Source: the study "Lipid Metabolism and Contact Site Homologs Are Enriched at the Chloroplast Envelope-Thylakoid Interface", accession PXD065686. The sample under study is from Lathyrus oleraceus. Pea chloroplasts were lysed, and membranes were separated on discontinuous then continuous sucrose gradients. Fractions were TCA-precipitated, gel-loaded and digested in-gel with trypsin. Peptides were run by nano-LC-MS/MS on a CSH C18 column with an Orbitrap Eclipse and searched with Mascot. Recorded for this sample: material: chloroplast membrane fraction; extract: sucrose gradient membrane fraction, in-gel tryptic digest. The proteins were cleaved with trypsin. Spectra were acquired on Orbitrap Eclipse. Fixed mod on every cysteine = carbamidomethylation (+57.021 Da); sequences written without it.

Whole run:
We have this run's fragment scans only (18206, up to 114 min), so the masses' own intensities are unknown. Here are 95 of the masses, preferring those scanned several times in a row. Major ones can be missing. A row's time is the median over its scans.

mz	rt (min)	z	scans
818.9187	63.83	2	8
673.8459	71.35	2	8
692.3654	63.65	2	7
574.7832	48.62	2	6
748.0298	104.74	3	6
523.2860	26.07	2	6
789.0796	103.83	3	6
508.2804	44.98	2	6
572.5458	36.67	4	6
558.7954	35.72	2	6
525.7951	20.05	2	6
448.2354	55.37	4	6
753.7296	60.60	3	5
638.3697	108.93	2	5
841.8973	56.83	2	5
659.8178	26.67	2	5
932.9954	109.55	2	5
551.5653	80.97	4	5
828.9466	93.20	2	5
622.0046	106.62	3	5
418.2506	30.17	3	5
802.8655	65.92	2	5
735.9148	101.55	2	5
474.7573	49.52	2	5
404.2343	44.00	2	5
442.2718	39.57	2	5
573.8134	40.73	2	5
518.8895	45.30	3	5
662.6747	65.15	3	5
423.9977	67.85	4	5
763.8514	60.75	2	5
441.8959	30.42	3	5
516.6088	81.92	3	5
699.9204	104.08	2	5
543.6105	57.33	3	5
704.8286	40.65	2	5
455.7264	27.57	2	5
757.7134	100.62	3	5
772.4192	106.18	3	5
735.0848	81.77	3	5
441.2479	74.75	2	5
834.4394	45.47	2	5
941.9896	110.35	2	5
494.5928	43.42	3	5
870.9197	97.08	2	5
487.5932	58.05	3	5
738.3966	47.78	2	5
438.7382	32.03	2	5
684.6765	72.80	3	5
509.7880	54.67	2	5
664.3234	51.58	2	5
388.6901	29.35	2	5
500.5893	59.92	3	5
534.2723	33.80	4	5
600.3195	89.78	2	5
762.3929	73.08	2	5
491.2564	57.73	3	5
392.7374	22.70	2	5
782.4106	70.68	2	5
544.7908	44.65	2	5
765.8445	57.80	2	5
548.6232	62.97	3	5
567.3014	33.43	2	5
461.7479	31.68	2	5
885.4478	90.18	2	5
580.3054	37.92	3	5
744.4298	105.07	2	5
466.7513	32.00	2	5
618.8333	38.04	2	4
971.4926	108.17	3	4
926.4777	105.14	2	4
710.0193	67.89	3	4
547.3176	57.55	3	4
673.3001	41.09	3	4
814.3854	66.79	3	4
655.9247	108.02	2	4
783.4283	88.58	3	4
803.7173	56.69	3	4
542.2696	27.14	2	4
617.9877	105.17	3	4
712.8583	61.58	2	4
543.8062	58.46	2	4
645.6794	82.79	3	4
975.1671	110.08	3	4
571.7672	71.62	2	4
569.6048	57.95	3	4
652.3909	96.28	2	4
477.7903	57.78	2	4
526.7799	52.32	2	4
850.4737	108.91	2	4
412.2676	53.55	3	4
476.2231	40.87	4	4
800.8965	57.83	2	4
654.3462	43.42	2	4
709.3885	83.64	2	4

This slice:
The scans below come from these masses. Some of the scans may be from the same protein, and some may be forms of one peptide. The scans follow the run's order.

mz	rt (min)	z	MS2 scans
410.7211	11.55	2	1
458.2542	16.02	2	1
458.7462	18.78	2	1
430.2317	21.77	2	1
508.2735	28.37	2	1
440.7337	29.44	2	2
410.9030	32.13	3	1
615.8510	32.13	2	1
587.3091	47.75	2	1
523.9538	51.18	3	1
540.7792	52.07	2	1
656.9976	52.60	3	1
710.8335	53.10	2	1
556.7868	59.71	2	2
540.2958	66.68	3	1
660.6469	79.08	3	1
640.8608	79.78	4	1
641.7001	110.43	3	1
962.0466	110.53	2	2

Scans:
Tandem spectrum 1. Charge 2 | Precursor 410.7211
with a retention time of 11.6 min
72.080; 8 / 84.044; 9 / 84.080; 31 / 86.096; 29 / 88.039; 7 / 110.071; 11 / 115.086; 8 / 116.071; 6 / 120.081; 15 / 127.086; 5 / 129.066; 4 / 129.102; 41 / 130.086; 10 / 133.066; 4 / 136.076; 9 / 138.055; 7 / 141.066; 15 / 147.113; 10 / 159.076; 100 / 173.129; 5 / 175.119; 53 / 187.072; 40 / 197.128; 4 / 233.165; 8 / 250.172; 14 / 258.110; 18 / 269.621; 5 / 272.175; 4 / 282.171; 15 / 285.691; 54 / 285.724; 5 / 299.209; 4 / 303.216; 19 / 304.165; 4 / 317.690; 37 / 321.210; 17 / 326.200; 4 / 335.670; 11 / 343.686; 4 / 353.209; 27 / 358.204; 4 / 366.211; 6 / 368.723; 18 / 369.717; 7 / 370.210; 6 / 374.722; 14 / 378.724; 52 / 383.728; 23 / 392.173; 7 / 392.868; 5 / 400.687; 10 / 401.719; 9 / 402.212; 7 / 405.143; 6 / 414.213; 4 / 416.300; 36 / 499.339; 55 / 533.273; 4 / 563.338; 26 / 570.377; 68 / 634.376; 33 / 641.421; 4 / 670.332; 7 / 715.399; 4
Candidate: DAAM(+15.99)LKR (very high)
Fragment annotation:
72.080; 8 unassigned / 84.044; 9 unassigned / 84.080; 31 Imm-K-NH3 / 86.096; 29 Imm-L/I / 88.039; 7 a1 / 110.071; 11 unassigned / 115.086; 8 unassigned / 116.071; 6 unassigned / 120.081; 15 unassigned / 127.086; 5 unassigned / 129.066; 4 unassigned / 129.102; 41 unassigned / 130.086; 10 unassigned / 133.066; 4 unassigned / 136.076; 9 unassigned / 138.055; 7 unassigned / 141.066; 15 unassigned / 147.113; 10 unassigned / 159.076; 100 a2 / 173.129; 5 unassigned / 175.119; 53 y1 / 187.072; 40 b2 / 197.128; 4 unassigned / 233.165; 8 unassigned / 250.172; 14 y4-CH4SO++ / 258.110; 18 b3 / 269.621; 5 unassigned / 272.175; 4 unassigned / 282.171; 15 y4++ / 285.691; 54 y5-CH4SO++ / 285.724; 5 unassigned / 299.209; 4 unassigned / 303.216; 19 y2 / 304.165; 4 unassigned / 317.690; 37 y5++ / 321.210; 17 y6-CH4SO++ / 326.200; 4 unassigned / 335.670; 11 unassigned / 343.686; 4 unassigned / 353.209; 27 y6++ / 358.204; 4 unassigned / 366.211; 6 unassigned / 368.723; 18 unassigned / 369.717; 7 unassigned / 370.210; 6 unassigned / 374.722; 14 unassigned / 378.724; 52 prec-CH4SO++ / 383.728; 23 unassigned / 392.173; 7 unassigned / 392.868; 5 unassigned / 400.687; 10 unassigned / 401.719; 9 prec-H2O++ / 402.212; 7 prec-NH3++ / 405.143; 6 b4 / 414.213; 4 unassigned / 416.300; 36 y3 / 499.339; 55 y4-CH4SO / 533.273; 4 unassigned / 563.338; 26 y4 / 570.377; 68 y5-CH4SO / 634.376; 33 y5 / 641.421; 4 unassigned / 670.332; 7 unassigned / 715.399; 4 unassigned

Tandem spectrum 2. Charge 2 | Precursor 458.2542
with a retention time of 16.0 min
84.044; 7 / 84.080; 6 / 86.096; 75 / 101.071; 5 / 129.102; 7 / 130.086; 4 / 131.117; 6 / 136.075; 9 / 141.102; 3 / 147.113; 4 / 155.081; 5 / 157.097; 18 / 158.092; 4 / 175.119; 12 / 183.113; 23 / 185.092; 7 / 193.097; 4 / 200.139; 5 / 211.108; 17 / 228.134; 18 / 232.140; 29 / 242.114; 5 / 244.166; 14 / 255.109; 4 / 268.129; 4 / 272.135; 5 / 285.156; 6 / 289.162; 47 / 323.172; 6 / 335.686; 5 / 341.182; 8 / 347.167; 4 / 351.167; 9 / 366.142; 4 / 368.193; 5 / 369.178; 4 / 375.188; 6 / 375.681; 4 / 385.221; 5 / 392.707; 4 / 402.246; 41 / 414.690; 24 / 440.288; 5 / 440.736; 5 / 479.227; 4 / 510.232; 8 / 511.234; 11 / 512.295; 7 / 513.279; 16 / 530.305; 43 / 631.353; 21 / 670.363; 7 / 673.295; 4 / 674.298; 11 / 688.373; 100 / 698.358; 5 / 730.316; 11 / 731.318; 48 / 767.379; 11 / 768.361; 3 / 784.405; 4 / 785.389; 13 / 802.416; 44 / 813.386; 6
Candidate: LNGTQIGGR (very high)
Fragment annotation:
84.044; 7 Imm-Q-NH3 / 84.080; 6 unassigned / 86.096; 75 Imm-L/I / 101.071; 5 Imm-Q / 129.102; 7 unassigned / 130.086; 4 unassigned / 131.117; 6 unassigned / 136.075; 9 unassigned / 141.102; 3 unassigned / 147.113; 4 unassigned / 155.081; 5 unassigned / 157.097; 18 unassigned / 158.092; 4 y1-NH3 / 175.119; 12 y1 / 183.113; 23 unassigned / 185.092; 7 unassigned / 193.097; 4 unassigned / 200.139; 5 a2 / 211.108; 17 b2-NH3 / 228.134; 18 b2 / 232.140; 29 y2 / 242.114; 5 unassigned / 244.166; 14 unassigned / 255.109; 4 unassigned / 268.129; 4 b3-NH3 / 272.135; 5 y3-NH3 / 285.156; 6 b3 / 289.162; 47 y3 / 323.172; 6 unassigned / 335.686; 5 y7-H2O++ / 341.182; 8 unassigned / 347.167; 4 unassigned / 351.167; 9 unassigned / 366.142; 4 unassigned / 368.193; 5 b4-H2O / 369.178; 4 b4-NH3 / 375.188; 6 unassigned / 375.681; 4 unassigned / 385.221; 5 y4-NH3 / 392.707; 4 y8-H2O++ / 402.246; 41 y4 / 414.690; 24 unassigned / 440.288; 5 unassigned / 440.736; 5 unassigned / 479.227; 4 unassigned / 510.232; 8 unassigned / 511.234; 11 unassigned / 512.295; 7 unassigned / 513.279; 16 y5-NH3 / 530.305; 43 y5 / 631.353; 21 y6 / 670.363; 7 y7-H2O / 673.295; 4 unassigned / 674.298; 11 unassigned / 688.373; 100 y7 / 698.358; 5 unassigned / 730.316; 11 unassigned / 731.318; 48 unassigned / 767.379; 11 unassigned / 768.361; 3 unassigned / 784.405; 4 y8-H2O / 785.389; 13 y8-NH3 / 802.416; 44 y8 / 813.386; 6 unassigned
Likely co-fragmented peptide: SPGYYDGR, 2+, precursor 457.70. Ions: 185.092: b2; 242.114: b3; 347.167: y3; 510.232: y4; 673.295: y5; 730.316: y6

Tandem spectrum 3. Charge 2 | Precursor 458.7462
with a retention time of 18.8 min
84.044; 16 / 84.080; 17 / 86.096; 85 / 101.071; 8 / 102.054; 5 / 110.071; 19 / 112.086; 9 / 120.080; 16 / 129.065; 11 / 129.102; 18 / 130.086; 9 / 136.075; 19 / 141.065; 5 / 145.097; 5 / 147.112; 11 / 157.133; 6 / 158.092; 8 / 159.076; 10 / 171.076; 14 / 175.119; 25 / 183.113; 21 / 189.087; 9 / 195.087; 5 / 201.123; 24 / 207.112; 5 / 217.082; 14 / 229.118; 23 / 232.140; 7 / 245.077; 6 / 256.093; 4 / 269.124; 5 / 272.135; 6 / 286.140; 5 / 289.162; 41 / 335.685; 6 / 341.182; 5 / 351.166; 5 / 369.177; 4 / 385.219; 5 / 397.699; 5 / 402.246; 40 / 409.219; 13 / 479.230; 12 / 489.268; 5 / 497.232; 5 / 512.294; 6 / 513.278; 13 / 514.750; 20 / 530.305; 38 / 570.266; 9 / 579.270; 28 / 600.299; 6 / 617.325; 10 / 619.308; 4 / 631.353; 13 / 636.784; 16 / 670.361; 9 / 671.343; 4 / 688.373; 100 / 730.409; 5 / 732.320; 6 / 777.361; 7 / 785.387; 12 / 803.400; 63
Against scan 2, the neutral mass is about 0.98 Da heavier. Recurring here: that scan's y1, y2, y3, y4, y5, y6 and y7. Moved by the same mass: scan 2's b2 to 229.118, b3 to 286.140, y8 to 803.400.
Candidate: LN(+0.98)GTQIGGR (very high)
Fragment annotation:
84.044; 16 Imm-Q-NH3 / 84.080; 17 unassigned / 86.096; 85 Imm-L/I / 101.071; 8 Imm-Q / 102.054; 5 unassigned / 110.071; 19 unassigned / 112.086; 9 Imm-R-NH3 / 120.080; 16 unassigned / 129.065; 11 unassigned / 129.102; 18 unassigned / 130.086; 9 unassigned / 136.075; 19 unassigned / 141.065; 5 internal GT-H2O / 145.097; 5 unassigned / 147.112; 11 unassigned / 157.133; 6 unassigned / 158.092; 8 y1-NH3 / 159.076; 10 internal GT / 171.076; 14 unassigned / 175.119; 25 y1 / 183.113; 21 unassigned / 189.087; 9 unassigned / 195.087; 5 unassigned / 201.123; 24 a2 / 207.112; 5 unassigned / 217.082; 14 unassigned / 229.118; 23 b2 / 232.140; 7 y2 / 245.077; 6 unassigned / 256.093; 4 unassigned / 269.124; 5 unassigned / 272.135; 6 y3-NH3 / 286.140; 5 b3 / 289.162; 41 y3 / 335.685; 6 y7-H2O++ / 341.182; 5 unassigned / 351.166; 5 unassigned / 369.177; 4 b4-H2O / 385.219; 5 y4-NH3 / 397.699; 5 unassigned / 402.246; 40 y4 / 409.219; 13 unassigned / 479.230; 12 unassigned / 489.268; 5 unassigned / 497.232; 5 b5-H2O / 512.294; 6 unassigned / 513.278; 13 y5-NH3 / 514.750; 20 unassigned / 530.305; 38 y5 / 570.266; 9 unassigned / 579.270; 28 unassigned / 600.299; 6 unassigned / 617.325; 10 unassigned / 619.308; 4 unassigned / 631.353; 13 y6 / 636.784; 16 unassigned / 670.361; 9 y7-H2O / 671.343; 4 y7-NH3 / 688.373; 100 y7 / 730.409; 5 unassigned / 732.320; 6 unassigned / 777.361; 7 unassigned / 785.387; 12 y8-H2O / 803.400; 63 y8

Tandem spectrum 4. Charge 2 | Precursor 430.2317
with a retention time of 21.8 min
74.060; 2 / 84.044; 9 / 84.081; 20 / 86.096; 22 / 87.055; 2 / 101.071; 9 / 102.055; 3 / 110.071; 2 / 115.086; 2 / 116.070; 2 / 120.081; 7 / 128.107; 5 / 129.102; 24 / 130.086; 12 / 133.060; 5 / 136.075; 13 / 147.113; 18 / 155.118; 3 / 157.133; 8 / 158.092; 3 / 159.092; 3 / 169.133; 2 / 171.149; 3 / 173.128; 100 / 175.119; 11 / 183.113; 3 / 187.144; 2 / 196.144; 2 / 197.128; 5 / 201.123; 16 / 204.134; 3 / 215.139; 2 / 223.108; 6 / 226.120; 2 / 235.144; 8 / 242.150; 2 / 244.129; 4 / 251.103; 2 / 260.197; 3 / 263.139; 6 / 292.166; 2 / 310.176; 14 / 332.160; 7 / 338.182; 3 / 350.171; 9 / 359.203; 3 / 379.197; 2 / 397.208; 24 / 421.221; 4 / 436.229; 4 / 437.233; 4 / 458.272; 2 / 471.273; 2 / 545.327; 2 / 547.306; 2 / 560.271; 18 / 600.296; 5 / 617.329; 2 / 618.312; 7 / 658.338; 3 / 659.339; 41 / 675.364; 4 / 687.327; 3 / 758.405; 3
Candidate: TVVYSYK (very high)
Fragment annotation:
74.060; 2 a1 / 84.044; 9 unassigned / 84.081; 20 Imm-K-NH3 / 86.096; 22 unassigned / 87.055; 2 unassigned / 101.071; 9 unassigned / 102.055; 3 unassigned / 110.071; 2 unassigned / 115.086; 2 unassigned / 116.070; 2 unassigned / 120.081; 7 unassigned / 128.107; 5 unassigned / 129.102; 24 y1-H2O / 130.086; 12 y1-NH3 / 133.060; 5 unassigned / 136.075; 13 Imm-Y / 147.113; 18 y1 / 155.118; 3 unassigned / 157.133; 8 unassigned / 158.092; 3 unassigned / 159.092; 3 unassigned / 169.133; 2 unassigned / 171.149; 3 unassigned / 173.128; 100 a2 / 175.119; 11 unassigned / 183.113; 3 b2-H2O / 187.144; 2 unassigned / 196.144; 2 unassigned / 197.128; 5 unassigned / 201.123; 16 b2 / 204.134; 3 unassigned / 215.139; 2 unassigned / 223.108; 6 internal YS-CO / 226.120; 2 unassigned / 235.144; 8 internal VY-CO / 242.150; 2 unassigned / 244.129; 4 unassigned / 251.103; 2 internal YS / 260.197; 3 unassigned / 263.139; 6 internal VY / 292.166; 2 y2-H2O / 310.176; 14 y2 / 332.160; 7 internal VYS-H2O / 338.182; 3 unassigned / 350.171; 9 internal VYS / 359.203; 3 unassigned / 379.197; 2 y3-H2O / 397.208; 24 y3 / 421.221; 4 prec-H2O++ / 436.229; 4 unassigned / 437.233; 4 unassigned / 458.272; 2 unassigned / 471.273; 2 unassigned / 545.327; 2 unassigned / 547.306; 2 unassigned / 560.271; 18 y4 / 600.296; 5 unassigned / 617.329; 2 unassigned / 618.312; 7 unassigned / 658.338; 3 unassigned / 659.339; 41 y5 / 675.364; 4 unassigned / 687.327; 3 unassigned / 758.405; 3 y6

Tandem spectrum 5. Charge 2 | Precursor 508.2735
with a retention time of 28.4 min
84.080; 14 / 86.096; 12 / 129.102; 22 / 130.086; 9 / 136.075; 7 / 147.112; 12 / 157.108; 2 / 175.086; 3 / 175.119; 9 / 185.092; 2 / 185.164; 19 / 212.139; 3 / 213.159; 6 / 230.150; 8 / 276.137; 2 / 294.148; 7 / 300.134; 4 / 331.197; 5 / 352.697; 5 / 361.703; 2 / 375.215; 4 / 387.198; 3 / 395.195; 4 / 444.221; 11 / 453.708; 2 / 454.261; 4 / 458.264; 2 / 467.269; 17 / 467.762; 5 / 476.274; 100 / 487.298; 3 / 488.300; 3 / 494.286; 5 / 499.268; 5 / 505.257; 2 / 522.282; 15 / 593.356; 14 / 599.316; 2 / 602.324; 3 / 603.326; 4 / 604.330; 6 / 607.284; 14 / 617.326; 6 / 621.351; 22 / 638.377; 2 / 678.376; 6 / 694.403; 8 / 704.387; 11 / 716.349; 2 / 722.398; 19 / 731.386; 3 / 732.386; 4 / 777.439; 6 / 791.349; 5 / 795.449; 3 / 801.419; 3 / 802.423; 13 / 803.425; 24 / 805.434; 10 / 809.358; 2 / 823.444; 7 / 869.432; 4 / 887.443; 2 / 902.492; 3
Candidate: RFAFVTM(+15.99)K (very high)
Fragment annotation:
84.080; 14 Imm-K-NH3 / 86.096; 12 unassigned / 129.102; 22 y1-H2O / 130.086; 9 y1-NH3 / 136.075; 7 unassigned / 147.112; 12 y1 / 157.108; 2 unassigned / 175.086; 3 unassigned / 175.119; 9 unassigned / 185.092; 2 unassigned / 185.164; 19 unassigned / 212.139; 3 unassigned / 213.159; 6 unassigned / 230.150; 8 y2-CH4SO / 276.137; 2 y2-H2O / 294.148; 7 y2 / 300.134; 4 unassigned / 331.197; 5 y3-CH4SO / 352.697; 5 b6-H2O++ / 361.703; 2 b6++ / 375.215; 4 b3 / 387.198; 3 unassigned / 395.195; 4 y3 / 444.221; 11 unassigned / 453.708; 2 unassigned / 454.261; 4 unassigned / 458.264; 2 unassigned / 467.269; 17 unassigned / 467.762; 5 unassigned / 476.274; 100 prec-CH4SO++ / 487.298; 3 unassigned / 488.300; 3 unassigned / 494.286; 5 a4 / 499.268; 5 prec-H2O++ / 505.257; 2 b4-NH3 / 522.282; 15 b4 / 593.356; 14 a5 / 599.316; 2 unassigned / 602.324; 3 unassigned / 603.326; 4 unassigned / 604.330; 6 b5-NH3 / 607.284; 14 unassigned / 617.326; 6 unassigned / 621.351; 22 b5 / 638.377; 2 unassigned / 678.376; 6 unassigned / 694.403; 8 a6 / 704.387; 11 b6-H2O / 716.349; 2 unassigned / 722.398; 19 b6 / 731.386; 3 unassigned / 732.386; 4 unassigned / 777.439; 6 unassigned / 791.349; 5 unassigned / 795.449; 3 unassigned / 801.419; 3 unassigned / 802.423; 13 unassigned / 803.425; 24 unassigned / 805.434; 10 b7-CH4SO / 809.358; 2 unassigned / 823.444; 7 unassigned / 869.432; 4 b7 / 887.443; 2 unassigned / 902.492; 3 unassigned

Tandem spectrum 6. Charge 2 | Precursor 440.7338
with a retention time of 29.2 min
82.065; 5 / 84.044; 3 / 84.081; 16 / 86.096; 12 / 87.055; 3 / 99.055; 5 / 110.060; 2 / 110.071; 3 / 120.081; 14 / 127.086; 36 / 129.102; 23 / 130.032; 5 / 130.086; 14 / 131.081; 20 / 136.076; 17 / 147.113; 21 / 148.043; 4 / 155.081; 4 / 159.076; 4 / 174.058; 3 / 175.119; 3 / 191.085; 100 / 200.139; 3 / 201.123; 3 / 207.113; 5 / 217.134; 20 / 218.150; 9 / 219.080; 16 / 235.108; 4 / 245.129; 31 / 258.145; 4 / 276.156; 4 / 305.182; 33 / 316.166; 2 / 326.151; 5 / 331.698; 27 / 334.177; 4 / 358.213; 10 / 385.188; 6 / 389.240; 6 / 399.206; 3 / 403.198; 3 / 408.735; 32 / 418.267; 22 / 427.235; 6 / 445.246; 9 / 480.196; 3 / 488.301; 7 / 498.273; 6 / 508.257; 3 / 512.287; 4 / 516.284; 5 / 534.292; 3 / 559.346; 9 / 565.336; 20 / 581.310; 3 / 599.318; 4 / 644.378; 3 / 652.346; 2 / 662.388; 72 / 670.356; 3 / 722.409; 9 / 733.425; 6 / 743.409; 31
Candidate: M(+15.99)APFISAK (very high)
Fragment annotation:
82.065; 5 unassigned / 84.044; 3 unassigned / 84.081; 16 Imm-K-NH3 / 86.096; 12 Imm-L/I / 87.055; 3 unassigned / 99.055; 5 unassigned / 110.060; 2 unassigned / 110.071; 3 unassigned / 120.081; 14 Imm-F / 127.086; 36 unassigned / 129.102; 23 y1-H2O / 130.032; 5 unassigned / 130.086; 14 y1-NH3 / 131.081; 20 internal SA-CO / 136.076; 17 unassigned / 147.113; 21 y1 / 148.043; 4 unassigned / 155.081; 4 b2-CH4SO / 159.076; 4 internal SA / 174.058; 3 unassigned / 175.119; 3 unassigned / 191.085; 100 a2 / 200.139; 3 y2-H2O / 201.123; 3 y2-NH3 / 207.113; 5 unassigned / 217.134; 20 internal PF-CO / 218.150; 9 y2 / 219.080; 16 b2 / 235.108; 4 unassigned / 245.129; 31 internal PF / 258.145; 4 unassigned / 276.156; 4 unassigned / 305.182; 33 y3 / 316.166; 2 internal APF / 326.151; 5 unassigned / 331.698; 27 y6++ / 334.177; 4 unassigned / 358.213; 10 y7-H2O++ / 385.188; 6 unassigned / 389.240; 6 unassigned / 399.206; 3 b4-CH4SO / 403.198; 3 unassigned / 408.735; 32 prec-CH4SO++ / 418.267; 22 y4 / 427.235; 6 unassigned / 445.246; 9 internal PFIS / 480.196; 3 unassigned / 488.301; 7 unassigned / 498.273; 6 unassigned / 508.257; 3 unassigned / 512.287; 4 b5-CH4SO / 516.284; 5 internal PFISA / 534.292; 3 unassigned / 559.346; 9 unassigned / 565.336; 20 y5 / 581.310; 3 unassigned / 599.318; 4 b6-CH4SO / 644.378; 3 y6-H2O / 652.346; 2 unassigned / 662.388; 72 y6 / 670.356; 3 b7-CH4SO / 722.409; 9 unassigned / 733.425; 6 y7 / 743.409; 31 unassigned

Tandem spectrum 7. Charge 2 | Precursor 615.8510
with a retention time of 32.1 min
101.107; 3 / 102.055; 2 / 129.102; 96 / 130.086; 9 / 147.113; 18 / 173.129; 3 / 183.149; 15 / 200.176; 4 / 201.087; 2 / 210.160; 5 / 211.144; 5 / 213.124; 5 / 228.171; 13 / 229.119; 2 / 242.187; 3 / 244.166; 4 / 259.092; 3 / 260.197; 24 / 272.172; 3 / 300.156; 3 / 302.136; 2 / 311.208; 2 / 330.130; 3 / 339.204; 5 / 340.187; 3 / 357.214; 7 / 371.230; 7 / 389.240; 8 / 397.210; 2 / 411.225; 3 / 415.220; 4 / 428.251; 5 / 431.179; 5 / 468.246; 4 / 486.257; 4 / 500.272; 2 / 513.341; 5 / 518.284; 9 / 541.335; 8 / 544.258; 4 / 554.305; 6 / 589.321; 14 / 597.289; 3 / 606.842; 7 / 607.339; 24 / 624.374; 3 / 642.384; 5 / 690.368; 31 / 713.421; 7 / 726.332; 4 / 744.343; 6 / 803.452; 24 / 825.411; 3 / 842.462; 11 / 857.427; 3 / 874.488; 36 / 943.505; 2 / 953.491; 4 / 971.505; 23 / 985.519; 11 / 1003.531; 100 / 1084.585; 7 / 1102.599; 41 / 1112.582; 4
Candidate: KVEALTAEELK (very high)
Fragment annotation:
101.107; 3 a1 / 102.055; 2 Imm-E / 129.102; 96 y1-H2O / 130.086; 9 y1-NH3 / 147.113; 18 y1 / 173.129; 3 unassigned / 183.149; 15 unassigned / 200.176; 4 a2 / 201.087; 2 internal EA / 210.160; 5 b2-H2O / 211.144; 5 b2-NH3 / 213.124; 5 unassigned / 228.171; 13 b2 / 229.119; 2 internal VE / 242.187; 3 y2-H2O / 244.166; 4 unassigned / 259.092; 3 internal EE / 260.197; 24 y2 / 272.172; 3 unassigned / 300.156; 3 internal VEA / 302.136; 2 internal TAE / 311.208; 2 unassigned / 330.130; 3 internal AEE / 339.204; 5 b3-H2O / 340.187; 3 b3-NH3 / 357.214; 7 b3 / 371.230; 7 y3-H2O / 389.240; 8 y3 / 397.210; 2 unassigned / 411.225; 3 b4-NH3 / 415.220; 4 internal EALT / 428.251; 5 b4 / 431.179; 5 internal TAEE / 468.246; 4 unassigned / 486.257; 4 b9++ / 500.272; 2 y4-H2O / 513.341; 5 a5 / 518.284; 9 y4 / 541.335; 8 b5 / 544.258; 4 unassigned / 554.305; 6 unassigned / 589.321; 14 y5 / 597.289; 3 unassigned / 606.842; 7 prec-H2O++ / 607.339; 24 prec-NH3++ / 624.374; 3 b6-H2O / 642.384; 5 b6 / 690.368; 31 y6 / 713.421; 7 b7 / 726.332; 4 unassigned / 744.343; 6 unassigned / 803.452; 24 y7 / 825.411; 3 unassigned / 842.462; 11 b8 / 857.427; 3 unassigned / 874.488; 36 y8 / 943.505; 2 a9 / 953.491; 4 b9-H2O / 971.505; 23 b9 / 985.519; 11 y9-H2O / 1003.531; 100 y9 / 1084.585; 7 b10 / 1102.599; 41 y10 / 1112.582; 4 unassigned

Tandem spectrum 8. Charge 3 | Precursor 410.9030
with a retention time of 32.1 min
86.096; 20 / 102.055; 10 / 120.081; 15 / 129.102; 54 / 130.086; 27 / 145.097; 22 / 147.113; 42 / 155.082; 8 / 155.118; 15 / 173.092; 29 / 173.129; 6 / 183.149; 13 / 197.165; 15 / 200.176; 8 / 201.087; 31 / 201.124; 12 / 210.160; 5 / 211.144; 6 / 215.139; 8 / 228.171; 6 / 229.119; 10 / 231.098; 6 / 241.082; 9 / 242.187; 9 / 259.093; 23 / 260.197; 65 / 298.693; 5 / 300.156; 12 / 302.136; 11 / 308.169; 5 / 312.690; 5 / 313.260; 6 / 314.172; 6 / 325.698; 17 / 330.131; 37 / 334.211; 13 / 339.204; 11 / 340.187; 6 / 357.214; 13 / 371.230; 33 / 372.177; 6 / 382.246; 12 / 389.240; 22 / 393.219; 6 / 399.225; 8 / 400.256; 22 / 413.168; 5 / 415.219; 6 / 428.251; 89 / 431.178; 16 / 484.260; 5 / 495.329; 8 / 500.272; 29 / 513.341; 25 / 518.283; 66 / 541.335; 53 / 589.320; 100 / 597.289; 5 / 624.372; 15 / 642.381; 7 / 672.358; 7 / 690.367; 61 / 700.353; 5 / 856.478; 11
Same neutral mass as scan 7, in a different charge state and at about the same time. Shared peaks include scan 7's b5, b6, y1, y2, y3, y4, y5 and y6.
Candidate: KVEALTAEELK (very high)
Fragment annotation:
86.096; 20 Imm-L/I / 102.055; 10 Imm-E / 120.081; 15 unassigned / 129.102; 54 y1-H2O / 130.086; 27 y1-NH3 / 145.097; 22 internal TA-CO / 147.113; 42 y1 / 155.082; 8 internal TA-H2O / 155.118; 15 unassigned / 173.092; 29 internal TA / 173.129; 6 unassigned / 183.149; 13 unassigned / 197.165; 15 unassigned / 200.176; 8 a2 / 201.087; 31 internal EA / 201.124; 12 internal VE-CO / 210.160; 5 b2-H2O / 211.144; 6 b2-NH3 / 215.139; 8 internal LT / 228.171; 6 b2 / 229.119; 10 internal VE / 231.098; 6 internal EE-CO / 241.082; 9 internal EE-H2O / 242.187; 9 y2-H2O / 259.093; 23 internal EE / 260.197; 65 y2 / 298.693; 5 unassigned / 300.156; 12 internal VEA / 302.136; 11 internal TAE / 308.169; 5 unassigned / 312.690; 5 b6-H2O++ / 313.260; 6 unassigned / 314.172; 6 internal EAL / 325.698; 17 unassigned / 330.131; 37 internal AEE / 334.211; 13 unassigned / 339.204; 11 b3-H2O / 340.187; 6 b3-NH3 / 357.214; 13 b3 / 371.230; 33 y3-H2O / 372.177; 6 internal EEL / 382.246; 12 unassigned / 389.240; 22 y3 / 393.219; 6 unassigned / 399.225; 8 unassigned / 400.256; 22 a4 / 413.168; 5 unassigned / 415.219; 6 internal EALT / 428.251; 89 b4 / 431.178; 16 internal TAEE / 484.260; 5 unassigned / 495.329; 8 unassigned / 500.272; 29 y4-H2O / 513.341; 25 a5 / 518.283; 66 y4 / 541.335; 53 b5 / 589.320; 100 y5 / 597.289; 5 unassigned / 624.372; 15 b6-H2O / 642.381; 7 b6 / 672.358; 7 y6-H2O / 690.367; 61 y6 / 700.353; 5 unassigned / 856.478; 11 y8-H2O

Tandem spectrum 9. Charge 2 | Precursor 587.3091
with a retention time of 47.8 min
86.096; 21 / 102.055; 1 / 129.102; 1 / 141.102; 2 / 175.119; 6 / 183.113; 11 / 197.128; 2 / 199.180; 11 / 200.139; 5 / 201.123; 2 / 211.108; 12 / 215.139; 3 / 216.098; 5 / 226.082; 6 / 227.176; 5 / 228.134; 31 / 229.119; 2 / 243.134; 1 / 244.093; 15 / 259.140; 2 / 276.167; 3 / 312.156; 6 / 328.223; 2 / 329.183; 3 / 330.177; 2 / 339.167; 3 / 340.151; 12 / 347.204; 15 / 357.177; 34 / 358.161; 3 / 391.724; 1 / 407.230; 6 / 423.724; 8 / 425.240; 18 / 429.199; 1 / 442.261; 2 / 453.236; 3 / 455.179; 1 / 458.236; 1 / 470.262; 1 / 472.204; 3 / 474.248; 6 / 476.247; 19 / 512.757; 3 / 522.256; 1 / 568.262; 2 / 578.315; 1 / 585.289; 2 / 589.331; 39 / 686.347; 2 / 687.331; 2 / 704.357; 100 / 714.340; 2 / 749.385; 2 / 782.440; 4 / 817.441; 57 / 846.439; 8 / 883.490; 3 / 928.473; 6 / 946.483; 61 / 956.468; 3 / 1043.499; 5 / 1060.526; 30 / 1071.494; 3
Candidate: INEIDLEATR (very high)
Fragment annotation:
86.096; 21 Imm-L/I / 102.055; 1 Imm-E / 129.102; 1 unassigned / 141.102; 2 unassigned / 175.119; 6 y1 / 183.113; 11 unassigned / 197.128; 2 unassigned / 199.180; 11 unassigned / 200.139; 5 a2 / 201.123; 2 internal ID-CO / 211.108; 12 b2-NH3 / 215.139; 3 internal EI-CO / 216.098; 5 internal NE-CO / 226.082; 6 internal NE-H2O / 227.176; 5 unassigned / 228.134; 31 b2 / 229.119; 2 internal ID / 243.134; 1 internal EI / 244.093; 15 internal NE / 259.140; 2 y2-NH3 / 276.167; 3 y2 / 312.156; 6 unassigned / 328.223; 2 unassigned / 329.183; 3 a3 / 330.177; 2 y3-NH3 / 339.167; 3 b3-H2O / 340.151; 12 b3-NH3 / 347.204; 15 y3 / 357.177; 34 b3 / 358.161; 3 internal EID / 391.724; 1 unassigned / 407.230; 6 unassigned / 423.724; 8 unassigned / 425.240; 18 unassigned / 429.199; 1 internal DLEA / 442.261; 2 unassigned / 453.236; 3 b4-NH3 / 455.179; 1 unassigned / 458.236; 1 y4-H2O / 470.262; 1 b4 / 472.204; 3 internal NEID / 474.248; 6 unassigned / 476.247; 19 y4 / 512.757; 3 unassigned / 522.256; 1 y9-NH3++ / 568.262; 2 b5-NH3 / 578.315; 1 unassigned / 585.289; 2 b5 / 589.331; 39 y5 / 686.347; 2 y6-H2O / 687.331; 2 y6-NH3 / 704.357; 100 y6 / 714.340; 2 unassigned / 749.385; 2 unassigned / 782.440; 4 unassigned / 817.441; 57 y7 / 846.439; 8 unassigned / 883.490; 3 unassigned / 928.473; 6 y8-H2O / 946.483; 61 y8 / 956.468; 3 unassigned / 1043.499; 5 y9-NH3 / 1060.526; 30 y9 / 1071.494; 3 unassigned

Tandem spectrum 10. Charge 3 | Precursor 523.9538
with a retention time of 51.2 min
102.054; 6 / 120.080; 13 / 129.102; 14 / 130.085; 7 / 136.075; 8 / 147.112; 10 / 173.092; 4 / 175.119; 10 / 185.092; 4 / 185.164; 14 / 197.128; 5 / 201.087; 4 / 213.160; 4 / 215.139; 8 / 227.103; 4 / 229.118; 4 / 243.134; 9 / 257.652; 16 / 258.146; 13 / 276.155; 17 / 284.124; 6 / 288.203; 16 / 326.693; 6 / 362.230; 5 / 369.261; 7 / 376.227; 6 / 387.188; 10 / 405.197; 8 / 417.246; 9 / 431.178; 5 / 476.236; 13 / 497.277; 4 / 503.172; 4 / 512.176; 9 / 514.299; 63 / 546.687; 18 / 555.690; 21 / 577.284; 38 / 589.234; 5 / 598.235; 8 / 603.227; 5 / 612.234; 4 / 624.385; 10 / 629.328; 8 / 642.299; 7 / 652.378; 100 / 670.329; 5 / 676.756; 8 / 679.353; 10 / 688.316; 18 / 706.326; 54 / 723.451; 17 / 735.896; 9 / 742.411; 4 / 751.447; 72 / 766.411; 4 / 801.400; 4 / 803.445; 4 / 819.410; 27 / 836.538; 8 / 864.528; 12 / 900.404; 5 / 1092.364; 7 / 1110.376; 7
Candidate: VIRPGEVLETAEEK (very high)
Fragment annotation:
102.054; 6 Imm-E / 120.080; 13 unassigned / 129.102; 14 y1-H2O / 130.085; 7 y1-NH3 / 136.075; 8 unassigned / 147.112; 10 y1 / 173.092; 4 internal TA / 175.119; 10 unassigned / 185.092; 4 unassigned / 185.164; 14 a2 / 197.128; 5 unassigned / 201.087; 4 internal AE / 213.160; 4 b2 / 215.139; 8 internal LE-CO / 227.103; 4 unassigned / 229.118; 4 internal EV / 243.134; 9 internal LE / 257.652; 16 unassigned / 258.146; 13 y2-H2O / 276.155; 17 y2 / 284.124; 6 internal PGE / 288.203; 16 unassigned / 326.693; 6 b6++ / 362.230; 5 unassigned / 369.261; 7 b3 / 376.227; 6 b7++ / 387.188; 10 y3-H2O / 405.197; 8 y3 / 417.246; 9 unassigned / 431.178; 5 internal ETAE / 476.236; 13 y4 / 497.277; 4 unassigned / 503.172; 4 unassigned / 512.176; 9 unassigned / 514.299; 63 unassigned / 546.687; 18 unassigned / 555.690; 21 unassigned / 577.284; 38 y5 / 589.234; 5 unassigned / 598.235; 8 unassigned / 603.227; 5 unassigned / 612.234; 4 unassigned / 624.385; 10 a6 / 629.328; 8 unassigned / 642.299; 7 unassigned / 652.378; 100 b6 / 670.329; 5 unassigned / 676.756; 8 unassigned / 679.353; 10 y12++ / 688.316; 18 y6-H2O / 706.326; 54 y6 / 723.451; 17 a7 / 735.896; 9 y13++ / 742.411; 4 unassigned / 751.447; 72 b7 / 766.411; 4 unassigned / 801.400; 4 y7-H2O / 803.445; 4 unassigned / 819.410; 27 y7 / 836.538; 8 a8 / 864.528; 12 b8 / 900.404; 5 unassigned / 1092.364; 7 unassigned / 1110.376; 7 unassigned

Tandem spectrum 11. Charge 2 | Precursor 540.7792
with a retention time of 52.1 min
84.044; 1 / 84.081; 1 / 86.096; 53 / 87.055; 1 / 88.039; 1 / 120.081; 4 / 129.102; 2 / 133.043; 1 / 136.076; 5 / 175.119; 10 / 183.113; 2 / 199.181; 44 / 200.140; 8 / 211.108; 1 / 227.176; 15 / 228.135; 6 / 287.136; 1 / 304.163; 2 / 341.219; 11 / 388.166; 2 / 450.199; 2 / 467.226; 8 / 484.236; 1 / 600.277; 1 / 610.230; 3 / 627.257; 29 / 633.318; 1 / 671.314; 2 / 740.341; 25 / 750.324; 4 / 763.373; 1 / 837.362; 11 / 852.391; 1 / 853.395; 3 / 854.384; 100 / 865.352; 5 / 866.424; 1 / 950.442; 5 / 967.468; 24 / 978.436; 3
Candidate: ILNLCYER (very high)
Fragment annotation:
84.044; 1 Imm-E-H2O / 84.081; 1 unassigned / 86.096; 53 Imm-L/I / 87.055; 1 Imm-N / 88.039; 1 unassigned / 120.081; 4 unassigned / 129.102; 2 unassigned / 133.043; 1 Imm-C(cam) / 136.076; 5 Imm-Y / 175.119; 10 y1 / 183.113; 2 unassigned / 199.181; 44 a2 / 200.140; 8 internal LN-CO / 211.108; 1 unassigned / 227.176; 15 b2 / 228.135; 6 internal LN / 287.136; 1 y2-NH3 / 304.163; 2 y2 / 341.219; 11 b3 / 388.166; 2 internal NLC / 450.199; 2 y3-NH3 / 467.226; 8 y3 / 484.236; 1 y7++ / 600.277; 1 unassigned / 610.230; 3 y4-NH3 / 627.257; 29 y4 / 633.318; 1 unassigned / 671.314; 2 unassigned / 740.341; 25 y5 / 750.324; 4 unassigned / 763.373; 1 unassigned / 837.362; 11 y6-NH3 / 852.391; 1 unassigned / 853.395; 3 unassigned / 854.384; 100 y6 / 865.352; 5 unassigned / 866.424; 1 unassigned / 950.442; 5 y7-NH3 / 967.468; 24 y7 / 978.436; 3 unassigned

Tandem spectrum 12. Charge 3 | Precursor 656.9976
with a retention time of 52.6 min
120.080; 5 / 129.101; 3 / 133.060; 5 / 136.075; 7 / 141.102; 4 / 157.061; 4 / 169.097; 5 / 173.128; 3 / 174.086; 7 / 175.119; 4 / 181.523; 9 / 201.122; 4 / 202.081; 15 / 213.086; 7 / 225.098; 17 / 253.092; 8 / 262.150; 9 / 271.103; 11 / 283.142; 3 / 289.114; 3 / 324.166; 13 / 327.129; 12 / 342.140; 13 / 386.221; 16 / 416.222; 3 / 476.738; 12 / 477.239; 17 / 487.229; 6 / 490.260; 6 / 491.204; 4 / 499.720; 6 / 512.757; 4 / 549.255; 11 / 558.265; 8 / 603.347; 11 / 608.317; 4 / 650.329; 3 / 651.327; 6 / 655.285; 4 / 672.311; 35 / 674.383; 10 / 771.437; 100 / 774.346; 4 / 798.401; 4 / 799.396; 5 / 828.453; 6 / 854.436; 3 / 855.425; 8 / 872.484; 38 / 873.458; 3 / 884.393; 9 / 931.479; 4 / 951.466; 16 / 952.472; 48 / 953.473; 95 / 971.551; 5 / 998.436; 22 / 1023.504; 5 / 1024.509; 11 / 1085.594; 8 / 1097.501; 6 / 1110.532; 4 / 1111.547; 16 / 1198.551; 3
Candidate: SHVYANPDNVTPAIVESR (very high)
Fragment annotation:
120.080; 5 unassigned / 129.101; 3 unassigned / 133.060; 5 unassigned / 136.075; 7 Imm-Y / 141.102; 4 internal PA-CO / 157.061; 4 unassigned / 169.097; 5 internal PA / 173.128; 3 internal VT-CO / 174.086; 7 unassigned / 175.119; 4 y1 / 181.523; 9 unassigned / 201.122; 4 internal VT / 202.081; 15 unassigned / 213.086; 7 internal PD / 225.098; 17 b2 / 253.092; 8 unassigned / 262.150; 9 y2 / 271.103; 11 unassigned / 283.142; 3 internal ANP / 289.114; 3 unassigned / 324.166; 13 b3 / 327.129; 12 internal NPD / 342.140; 13 unassigned / 386.221; 16 y7++ / 416.222; 3 unassigned / 476.738; 12 unassigned / 477.239; 17 unassigned / 487.229; 6 b4 / 490.260; 6 y4 / 491.204; 4 b9-NH3++ / 499.720; 6 b9++ / 512.757; 4 unassigned / 549.255; 11 b10++ / 558.265; 8 b5 / 603.347; 11 y5 / 608.317; 4 unassigned / 650.329; 3 unassigned / 651.327; 6 prec-NH3+++ / 655.285; 4 b6-NH3 / 672.311; 35 b6 / 674.383; 10 y6 / 771.437; 100 y7 / 774.346; 4 unassigned / 798.401; 4 unassigned / 799.396; 5 unassigned / 828.453; 6 unassigned / 854.436; 3 unassigned / 855.425; 8 unassigned / 872.484; 38 y8 / 873.458; 3 unassigned / 884.393; 9 b8 / 931.479; 4 unassigned / 951.466; 16 unassigned / 952.472; 48 unassigned / 953.473; 95 unassigned / 971.551; 5 y9 / 998.436; 22 b9 / 1023.504; 5 unassigned / 1024.509; 11 unassigned / 1085.594; 8 y10 / 1097.501; 6 b10 / 1110.532; 4 unassigned / 1111.547; 16 unassigned / 1198.551; 3 b11
Likely co-fragmented peptide: NSSAPGFSFGSPR, 2+, precursor 655.81. Ions: 202.081: b2; 289.114: b3; 416.222: y4; 650.329: y6; 951.466: y9

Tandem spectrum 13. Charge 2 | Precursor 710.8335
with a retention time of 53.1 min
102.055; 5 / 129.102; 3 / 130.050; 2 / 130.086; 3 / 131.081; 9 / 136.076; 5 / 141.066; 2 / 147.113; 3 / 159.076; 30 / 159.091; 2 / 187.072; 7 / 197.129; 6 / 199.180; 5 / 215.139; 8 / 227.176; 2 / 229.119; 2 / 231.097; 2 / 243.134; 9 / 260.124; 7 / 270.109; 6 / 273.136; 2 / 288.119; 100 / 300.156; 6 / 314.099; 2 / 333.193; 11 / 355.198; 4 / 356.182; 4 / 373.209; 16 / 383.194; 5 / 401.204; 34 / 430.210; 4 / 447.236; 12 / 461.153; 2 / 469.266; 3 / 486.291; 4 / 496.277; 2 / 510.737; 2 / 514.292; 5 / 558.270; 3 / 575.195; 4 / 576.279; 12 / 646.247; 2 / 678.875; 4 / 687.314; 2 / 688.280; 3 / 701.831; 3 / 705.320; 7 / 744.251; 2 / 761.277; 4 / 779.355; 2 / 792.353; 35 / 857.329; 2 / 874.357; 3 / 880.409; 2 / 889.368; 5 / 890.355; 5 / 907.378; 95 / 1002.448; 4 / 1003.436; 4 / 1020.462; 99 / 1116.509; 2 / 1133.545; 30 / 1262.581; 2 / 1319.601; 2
Candidate: TGEIIDSEENWK (very high)
Fragment annotation:
102.055; 5 Imm-E / 129.102; 3 y1-H2O / 130.050; 2 unassigned / 130.086; 3 y1-NH3 / 131.081; 9 a2 / 136.076; 5 unassigned / 141.066; 2 b2-H2O / 147.113; 3 y1 / 159.076; 30 b2 / 159.091; 2 Imm-W / 187.072; 7 internal GE / 197.129; 6 unassigned / 199.180; 5 internal II-CO / 215.139; 8 internal EI-CO / 227.176; 2 internal II / 229.119; 2 internal ID / 231.097; 2 unassigned / 243.134; 9 internal EI / 260.124; 7 a3 / 270.109; 6 b3-H2O / 273.136; 2 unassigned / 288.119; 100 b3 / 300.156; 6 internal GEI / 314.099; 2 unassigned / 333.193; 11 y2 / 355.198; 4 unassigned / 356.182; 4 unassigned / 373.209; 16 a4 / 383.194; 5 b4-H2O / 401.204; 34 b4 / 430.210; 4 y3-NH3 / 447.236; 12 y3 / 461.153; 2 internal DSEE / 469.266; 3 unassigned / 486.291; 4 a5 / 496.277; 2 b5-H2O / 510.737; 2 y8++ / 514.292; 5 b5 / 558.270; 3 y4-H2O / 575.195; 4 unassigned / 576.279; 12 y4 / 646.247; 2 unassigned / 678.875; 4 unassigned / 687.314; 2 y5-H2O / 688.280; 3 unassigned / 701.831; 3 prec-H2O++ / 705.320; 7 y5 / 744.251; 2 unassigned / 761.277; 4 unassigned / 779.355; 2 unassigned / 792.353; 35 y6 / 857.329; 2 unassigned / 874.357; 3 unassigned / 880.409; 2 unassigned / 889.368; 5 y7-H2O / 890.355; 5 y7-NH3 / 907.378; 95 y7 / 1002.448; 4 y8-H2O / 1003.436; 4 y8-NH3 / 1020.462; 99 y8 / 1116.509; 2 unassigned / 1133.545; 30 y9 / 1262.581; 2 y10 / 1319.601; 2 y11

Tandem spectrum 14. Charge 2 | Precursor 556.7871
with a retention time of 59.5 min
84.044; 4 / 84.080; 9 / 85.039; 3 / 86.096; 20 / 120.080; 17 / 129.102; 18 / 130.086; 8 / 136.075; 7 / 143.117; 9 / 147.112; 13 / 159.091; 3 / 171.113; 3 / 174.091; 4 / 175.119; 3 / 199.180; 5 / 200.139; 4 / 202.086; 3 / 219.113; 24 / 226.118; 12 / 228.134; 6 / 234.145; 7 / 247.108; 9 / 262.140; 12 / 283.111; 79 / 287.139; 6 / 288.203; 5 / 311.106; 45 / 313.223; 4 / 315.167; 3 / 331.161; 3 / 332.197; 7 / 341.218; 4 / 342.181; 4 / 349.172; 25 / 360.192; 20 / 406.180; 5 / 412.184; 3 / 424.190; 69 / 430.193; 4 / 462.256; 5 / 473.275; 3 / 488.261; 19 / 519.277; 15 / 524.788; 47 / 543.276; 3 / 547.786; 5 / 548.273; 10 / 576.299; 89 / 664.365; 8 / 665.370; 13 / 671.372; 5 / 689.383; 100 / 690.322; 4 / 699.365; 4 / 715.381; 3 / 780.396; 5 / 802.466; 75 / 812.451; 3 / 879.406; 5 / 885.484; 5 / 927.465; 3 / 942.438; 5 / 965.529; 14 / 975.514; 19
Candidate: M(+15.99)YLLGGLSDK (very high)
Fragment annotation:
84.044; 4 unassigned / 84.080; 9 Imm-K-NH3 / 85.039; 3 unassigned / 86.096; 20 Imm-L/I / 120.080; 17 unassigned / 129.102; 18 y1-H2O / 130.086; 8 y1-NH3 / 136.075; 7 Imm-Y / 143.117; 9 internal LG-CO / 147.112; 13 y1 / 159.091; 3 unassigned / 171.113; 3 internal LG / 174.091; 4 unassigned / 175.119; 3 unassigned / 199.180; 5 unassigned / 200.139; 4 unassigned / 202.086; 3 unassigned / 219.113; 24 unassigned / 226.118; 12 unassigned / 228.134; 6 internal LGG / 234.145; 7 unassigned / 247.108; 9 b2-CH4SO / 262.140; 12 y2 / 283.111; 79 a2 / 287.139; 6 unassigned / 288.203; 5 unassigned / 311.106; 45 b2 / 313.223; 4 unassigned / 315.167; 3 internal GGLS / 331.161; 3 y3-H2O / 332.197; 7 unassigned / 341.218; 4 internal LLGG / 342.181; 4 unassigned / 349.172; 25 y3 / 360.192; 20 b3-CH4SO / 406.180; 5 b3-H2O / 412.184; 3 unassigned / 424.190; 69 b3 / 430.193; 4 unassigned / 462.256; 5 y4 / 473.275; 3 b4-CH4SO / 488.261; 19 unassigned / 519.277; 15 y5 / 524.788; 47 prec-CH4SO++ / 543.276; 3 unassigned / 547.786; 5 prec-H2O++ / 548.273; 10 prec-NH3++ / 576.299; 89 y6 / 664.365; 8 unassigned / 665.370; 13 unassigned / 671.372; 5 y7-H2O / 689.383; 100 y7 / 690.322; 4 unassigned / 699.365; 4 unassigned / 715.381; 3 unassigned / 780.396; 5 unassigned / 802.466; 75 y8 / 812.451; 3 unassigned / 879.406; 5 unassigned / 885.484; 5 unassigned / 927.465; 3 unassigned / 942.438; 5 unassigned / 965.529; 14 y9 / 975.514; 19 unassigned

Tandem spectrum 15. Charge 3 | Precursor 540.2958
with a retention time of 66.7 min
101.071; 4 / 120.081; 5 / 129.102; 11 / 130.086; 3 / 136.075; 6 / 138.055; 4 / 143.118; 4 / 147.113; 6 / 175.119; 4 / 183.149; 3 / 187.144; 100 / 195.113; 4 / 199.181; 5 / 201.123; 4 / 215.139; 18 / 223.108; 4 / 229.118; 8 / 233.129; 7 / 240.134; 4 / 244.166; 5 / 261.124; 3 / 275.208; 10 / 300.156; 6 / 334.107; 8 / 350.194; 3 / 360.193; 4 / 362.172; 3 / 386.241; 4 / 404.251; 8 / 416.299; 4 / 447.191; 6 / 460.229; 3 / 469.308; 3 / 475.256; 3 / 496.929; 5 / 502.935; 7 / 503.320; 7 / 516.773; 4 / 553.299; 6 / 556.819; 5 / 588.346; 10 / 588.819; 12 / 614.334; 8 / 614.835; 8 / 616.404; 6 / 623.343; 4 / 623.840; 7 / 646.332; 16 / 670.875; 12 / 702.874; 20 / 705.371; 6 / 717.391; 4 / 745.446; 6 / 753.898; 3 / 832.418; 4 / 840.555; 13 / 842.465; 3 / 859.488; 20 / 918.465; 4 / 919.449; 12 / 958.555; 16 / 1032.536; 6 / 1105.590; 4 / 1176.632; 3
Candidate: TLIDAM(+15.99)VNELVEKK (very high)
Fragment annotation:
101.071; 4 unassigned / 120.081; 5 unassigned / 129.102; 11 y1-H2O / 130.086; 3 y1-NH3 / 136.075; 6 unassigned / 138.055; 4 unassigned / 143.118; 4 unassigned / 147.113; 6 y1 / 175.119; 4 unassigned / 183.149; 3 unassigned / 187.144; 100 a2 / 195.113; 4 unassigned / 199.181; 5 unassigned / 201.123; 4 internal ID-CO / 215.139; 18 b2 / 223.108; 4 unassigned / 229.118; 8 internal ID / 233.129; 7 unassigned / 240.134; 4 unassigned / 244.166; 5 unassigned / 261.124; 3 unassigned / 275.208; 10 y2 / 300.156; 6 internal IDA / 334.107; 8 internal DAM(+15.99) / 350.194; 3 unassigned / 360.193; 4 unassigned / 362.172; 3 unassigned / 386.241; 4 y3-H2O / 404.251; 8 y3 / 416.299; 4 unassigned / 447.191; 6 internal IDAM(+15.99) / 460.229; 3 unassigned / 469.308; 3 unassigned / 475.256; 3 unassigned / 496.929; 5 unassigned / 502.935; 7 unassigned / 503.320; 7 y4 / 516.773; 4 unassigned / 553.299; 6 y9++ / 556.819; 5 y10-CH4SO++ / 588.346; 10 unassigned / 588.819; 12 y10++ / 614.334; 8 y11-CH4SO++ / 614.835; 8 y11-CH4SO++ isotope / 616.404; 6 y5 / 623.343; 4 unassigned / 623.840; 7 unassigned / 646.332; 16 y11++ / 670.875; 12 y12-CH4SO++ / 702.874; 20 y12++ / 705.371; 6 unassigned / 717.391; 4 unassigned / 745.446; 6 y6 / 753.898; 3 unassigned / 832.418; 4 unassigned / 840.555; 13 unassigned / 842.465; 3 y7-NH3 / 859.488; 20 y7 / 918.465; 4 unassigned / 919.449; 12 unassigned / 958.555; 16 y8 / 1032.536; 6 unassigned / 1105.590; 4 y9 / 1176.632; 3 y10

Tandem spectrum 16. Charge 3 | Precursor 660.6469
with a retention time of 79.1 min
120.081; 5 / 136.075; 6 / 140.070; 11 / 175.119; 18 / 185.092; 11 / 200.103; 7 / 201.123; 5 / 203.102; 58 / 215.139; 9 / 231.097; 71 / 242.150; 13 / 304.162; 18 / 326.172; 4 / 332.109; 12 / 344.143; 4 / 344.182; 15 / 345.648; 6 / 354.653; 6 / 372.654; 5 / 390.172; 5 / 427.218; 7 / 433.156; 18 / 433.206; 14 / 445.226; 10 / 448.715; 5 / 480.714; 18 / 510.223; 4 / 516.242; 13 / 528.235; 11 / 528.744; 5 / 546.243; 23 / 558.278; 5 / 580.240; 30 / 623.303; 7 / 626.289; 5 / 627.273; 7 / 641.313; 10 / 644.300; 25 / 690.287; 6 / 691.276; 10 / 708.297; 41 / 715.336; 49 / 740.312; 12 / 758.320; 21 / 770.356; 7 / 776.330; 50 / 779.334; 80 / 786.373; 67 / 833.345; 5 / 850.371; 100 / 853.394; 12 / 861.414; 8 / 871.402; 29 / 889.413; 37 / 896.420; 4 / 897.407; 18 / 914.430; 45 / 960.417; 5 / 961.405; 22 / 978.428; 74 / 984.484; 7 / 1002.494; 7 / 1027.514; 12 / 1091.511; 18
Candidate: TEITTDDLLQAAQM(+15.99)EER (very high)
Fragment annotation:
120.081; 5 unassigned / 136.075; 6 unassigned / 140.070; 11 unassigned / 175.119; 18 y1 / 185.092; 11 unassigned / 200.103; 7 internal QA / 201.123; 5 unassigned / 203.102; 58 a2 / 215.139; 9 internal IT / 231.097; 71 b2 / 242.150; 13 internal LQ / 304.162; 18 y2 / 326.172; 4 b3-H2O / 332.109; 12 internal TDD / 344.143; 4 internal DDL / 344.182; 15 b3 / 345.648; 6 y5-H2O++ / 354.653; 6 y5++ / 372.654; 5 unassigned / 390.172; 5 y6++ / 427.218; 7 b4-H2O / 433.156; 18 internal TTDD / 433.206; 14 y3 / 445.226; 10 b4 / 448.715; 5 unassigned / 480.714; 18 y8-H2O++ / 510.223; 4 unassigned / 516.242; 13 y4-CH4SO / 528.235; 11 unassigned / 528.744; 5 unassigned / 546.243; 23 unassigned / 558.278; 5 unassigned / 580.240; 30 y4 / 623.303; 7 unassigned / 626.289; 5 unassigned / 627.273; 7 unassigned / 641.313; 10 unassigned / 644.300; 25 y5-CH4SO / 690.287; 6 y5-H2O / 691.276; 10 y5-NH3 / 708.297; 41 y5 / 715.336; 49 y6-CH4SO / 740.312; 12 unassigned / 758.320; 21 b7-H2O / 770.356; 7 unassigned / 776.330; 50 b7 / 779.334; 80 y6 / 786.373; 67 y7-CH4SO / 833.345; 5 y7-NH3 / 850.371; 100 y7 / 853.394; 12 unassigned / 861.414; 8 a8 / 871.402; 29 b8-H2O / 889.413; 37 b8 / 896.420; 4 unassigned / 897.407; 18 unassigned / 914.430; 45 y8-CH4SO / 960.417; 5 y8-H2O / 961.405; 22 y8-NH3 / 978.428; 74 y8 / 984.484; 7 b9-H2O / 1002.494; 7 b9 / 1027.514; 12 y9-CH4SO / 1091.511; 18 y9

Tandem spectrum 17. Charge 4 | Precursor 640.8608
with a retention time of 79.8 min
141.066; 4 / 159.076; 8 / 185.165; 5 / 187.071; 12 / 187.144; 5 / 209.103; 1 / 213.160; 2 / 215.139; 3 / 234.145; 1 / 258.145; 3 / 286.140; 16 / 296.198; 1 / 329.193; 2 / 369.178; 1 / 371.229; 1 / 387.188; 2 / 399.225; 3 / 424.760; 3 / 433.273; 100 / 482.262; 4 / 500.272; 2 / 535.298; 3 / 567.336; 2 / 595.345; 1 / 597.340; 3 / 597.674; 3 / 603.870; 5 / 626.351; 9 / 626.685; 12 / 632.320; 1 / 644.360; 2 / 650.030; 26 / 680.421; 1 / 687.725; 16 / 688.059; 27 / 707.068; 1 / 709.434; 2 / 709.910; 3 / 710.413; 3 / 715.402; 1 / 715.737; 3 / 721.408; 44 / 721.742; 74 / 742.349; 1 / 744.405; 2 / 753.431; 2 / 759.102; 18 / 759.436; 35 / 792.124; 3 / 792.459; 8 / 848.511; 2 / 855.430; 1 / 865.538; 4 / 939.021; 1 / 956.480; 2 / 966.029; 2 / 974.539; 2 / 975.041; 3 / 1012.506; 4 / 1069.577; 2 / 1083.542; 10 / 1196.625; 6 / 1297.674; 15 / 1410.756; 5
Candidate: GEVITIASTNRPDILDPALVRPGR (high)
Fragment annotation:
141.066; 4 unassigned / 159.076; 8 a2 / 185.165; 5 internal VI-CO / 187.071; 12 b2 / 187.144; 5 internal IT-CO / 209.103; 1 unassigned / 213.160; 2 internal VI / 215.139; 3 internal IT / 234.145; 1 unassigned / 258.145; 3 a3 / 286.140; 16 b3 / 296.198; 1 unassigned / 329.193; 2 y3 / 369.178; 1 unassigned / 371.229; 1 a4 / 387.188; 2 unassigned / 399.225; 3 b4 / 424.760; 3 y8-NH3++ / 433.273; 100 y8++ / 482.262; 4 b5-H2O / 500.272; 2 b5 / 535.298; 3 unassigned / 567.336; 2 y5-NH3 / 595.345; 1 b6-H2O / 597.340; 3 y16+++ / 597.674; 3 y16+++ isotope / 603.870; 5 y11++ / 626.351; 9 y17+++ / 626.685; 12 y17+++ isotope / 632.320; 1 unassigned / 644.360; 2 unassigned / 650.030; 26 y18+++ / 680.421; 1 y6-NH3 / 687.725; 16 y19+++ / 688.059; 27 y19+++ isotope / 707.068; 1 unassigned / 709.434; 2 unassigned / 709.910; 3 y13++ / 710.413; 3 y13++ isotope / 715.402; 1 unassigned / 715.737; 3 unassigned / 721.408; 44 y20+++ / 721.742; 74 y20+++ isotope / 742.349; 1 unassigned / 744.405; 2 unassigned / 753.431; 2 unassigned / 759.102; 18 y21+++ / 759.436; 35 y21+++ isotope / 792.124; 3 y22+++ / 792.459; 8 y22+++ isotope / 848.511; 2 y8-NH3 / 855.430; 1 unassigned / 865.538; 4 y8 / 939.021; 1 y17++ / 956.480; 2 unassigned / 966.029; 2 y18-NH3++ / 974.539; 2 y18++ / 975.041; 3 y18++ isotope / 1012.506; 4 unassigned / 1069.577; 2 unassigned / 1083.542; 10 unassigned / 1196.625; 6 unassigned / 1297.674; 15 unassigned / 1410.756; 5 unassigned

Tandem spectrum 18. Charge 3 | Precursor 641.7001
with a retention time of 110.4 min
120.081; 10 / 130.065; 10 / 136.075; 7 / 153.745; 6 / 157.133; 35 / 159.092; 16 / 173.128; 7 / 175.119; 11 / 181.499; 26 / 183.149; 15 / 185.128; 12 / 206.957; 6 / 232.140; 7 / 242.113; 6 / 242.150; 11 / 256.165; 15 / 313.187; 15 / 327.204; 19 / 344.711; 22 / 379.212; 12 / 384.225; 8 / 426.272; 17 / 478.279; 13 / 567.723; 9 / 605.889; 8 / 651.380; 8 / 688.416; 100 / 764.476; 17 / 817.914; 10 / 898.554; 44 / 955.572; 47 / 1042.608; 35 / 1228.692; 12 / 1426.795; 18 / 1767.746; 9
Candidate: AIAAVAPTWSGPLPIVFGR (very high)
Fragment annotation:
120.081; 10 Imm-F / 130.065; 10 unassigned / 136.075; 7 unassigned / 153.745; 6 unassigned / 157.133; 35 a2 / 159.092; 16 Imm-W / 173.128; 7 unassigned / 175.119; 11 y1 / 181.499; 26 unassigned / 183.149; 15 unassigned / 185.128; 12 b2 / 206.957; 6 unassigned / 232.140; 7 y2 / 242.113; 6 internal SGP / 242.150; 11 internal AAV / 256.165; 15 b3 / 313.187; 15 internal AAVA / 327.204; 19 b4 / 344.711; 22 y6++ / 379.212; 12 y3 / 384.225; 8 unassigned / 426.272; 17 b5 / 478.279; 13 y4 / 567.723; 9 unassigned / 605.889; 8 unassigned / 651.380; 8 unassigned / 688.416; 100 y6 / 764.476; 17 unassigned / 817.914; 10 unassigned / 898.554; 44 y8 / 955.572; 47 y9 / 1042.608; 35 y10 / 1228.692; 12 y11 / 1426.795; 18 y13 / 1767.746; 9 unassigned

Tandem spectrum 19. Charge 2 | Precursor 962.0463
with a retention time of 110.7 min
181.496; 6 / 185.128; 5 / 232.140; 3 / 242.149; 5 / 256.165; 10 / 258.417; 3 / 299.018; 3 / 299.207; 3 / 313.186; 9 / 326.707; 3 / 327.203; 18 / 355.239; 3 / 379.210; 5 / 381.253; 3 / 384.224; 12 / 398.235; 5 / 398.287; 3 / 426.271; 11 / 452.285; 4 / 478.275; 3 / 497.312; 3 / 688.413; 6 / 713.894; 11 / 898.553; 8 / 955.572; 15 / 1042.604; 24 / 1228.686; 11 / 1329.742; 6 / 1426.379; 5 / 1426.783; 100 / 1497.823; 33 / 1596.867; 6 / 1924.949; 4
Same neutral mass as scan 18, in a different charge state and at about the same time. Shared peaks include that scan's y3, y4, y6, y8, y9, y10, y11 and y13.
Candidate: AIAAVAPTWSGPLPIVFGR (very high)
Fragment annotation:
181.496; 6 unassigned / 185.128; 5 b2 / 232.140; 3 y2 / 242.149; 5 internal AAV / 256.165; 10 b3 / 258.417; 3 unassigned / 299.018; 3 unassigned / 299.207; 3 a4 / 313.186; 9 internal AAVA / 326.707; 3 unassigned / 327.203; 18 b4 / 355.239; 3 unassigned / 379.210; 5 y3 / 381.253; 3 unassigned / 384.224; 12 unassigned / 398.235; 5 unassigned / 398.287; 3 unassigned / 426.271; 11 b5 / 452.285; 4 unassigned / 478.275; 3 y4 / 497.312; 3 b6 / 688.413; 6 y6 / 713.894; 11 y13++ / 898.553; 8 y8 / 955.572; 15 y9 / 1042.604; 24 y10 / 1228.686; 11 y11 / 1329.742; 6 y12 / 1426.379; 5 unassigned / 1426.783; 100 y13 / 1497.823; 33 y14 / 1596.867; 6 unassigned / 1924.949; 4 unassigned

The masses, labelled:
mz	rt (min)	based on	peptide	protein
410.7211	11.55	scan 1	DAAM(+15.99)LKR	rps2
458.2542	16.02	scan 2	LNGTQIGGR	Small ribosomal subunit protein cS22 (A0A9D4WWD3)
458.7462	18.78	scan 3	LN(+0.98)GTQIGGR	Small ribosomal subunit protein cS22 (A0A9D4WWD3)
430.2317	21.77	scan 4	TVVYSYK	Inactive ATP-dependent zinc metalloprotease FTSHI 2 (A0A9D5APW6)
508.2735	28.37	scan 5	RFAFVTM(+15.99)K	Small ribosomal subunit protein cS22 (A0A9D4WWD3)
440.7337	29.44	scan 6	M(+15.99)APFISAK	rps2
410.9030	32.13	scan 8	KVEALTAEELK	Inactive ATP-dependent zinc metalloprotease FTSHI 2 (A0A9D5APW6)
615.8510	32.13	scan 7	KVEALTAEELK	Inactive ATP-dependent zinc metalloprotease FTSHI 2 (A0A9D5APW6)
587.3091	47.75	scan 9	INEIDLEATR	Inactive ATP-dependent zinc metalloprotease FTSHI 2 (A0A9D5APW6)
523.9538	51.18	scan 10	VIRPGEVLETAEEK	Uncharacterized protein (A0A9D4VT82)
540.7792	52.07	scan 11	ILNLCYER	Inactive ATP-dependent zinc metalloprotease FTSHI 2 (A0A9D5APW6)
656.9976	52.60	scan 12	SHVYANPDNVTPAIVESR	AB hydrolase-1 domain-containing protein (A0A9D4X8V8)
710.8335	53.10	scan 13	TGEIIDSEENWK	RPL24
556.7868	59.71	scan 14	M(+15.99)YLLGGLSDK	Inactive ATP-dependent zinc metalloprotease FTSHI 2 (A0A9D5APW6)
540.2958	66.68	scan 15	TLIDAM(+15.99)VNELVEKK	Inactive ATP-dependent zinc metalloprotease FTSHI 2 (A0A9D5APW6)
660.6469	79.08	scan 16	TEITTDDLLQAAQM(+15.99)EER	Inactive ATP-dependent zinc metalloprotease FTSHI 2 (A0A9D5APW6)
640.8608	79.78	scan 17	GEVITIASTNRPDILDPALVRPGR	Inactive ATP-dependent zinc metalloprotease FTSHI 2 (A0A9D5APW6)
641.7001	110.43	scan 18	AIAAVAPTWSGPLPIVFGR	AB hydrolase-1 domain-containing protein (A0A9D4X8V8)
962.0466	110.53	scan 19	AIAAVAPTWSGPLPIVFGR	AB hydrolase-1 domain-containing protein (A0A9D4X8V8)

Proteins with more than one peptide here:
- Scans 1 and 6: 2 peptides of Small ribosomal subunit protein uS2c (rps2, P08241). These scans cover residues 31-38 and 137-143 of its 236 residues.
- Scans 2, 3 and 5: 2 peptides of Small ribosomal subunit protein cS22 (KIW84_055717, A0A9D4WWD3). These scans cover residues 104-111 and 123-131 of its 249 residues.
- Scans 4, 7, 8, 9, 11, 14, 15, 16 and 17: 8 peptides of Inactive ATP-dependent zinc metalloprotease FTSHI 2 (KIW84_058165, A0A9D5APW6). These scans cover residues 100-110, 332-338, 562-585, 651-667, 778-787, 800-817 and 827-840 of its 888 residues.
- Scans 12, 18 and 19: 2 peptides of AB hydrolase-1 domain-containing protein (KIW84_041668, A0A9D4X8V8). These scans cover residues 190-208 and 249-266 of its 370 residues.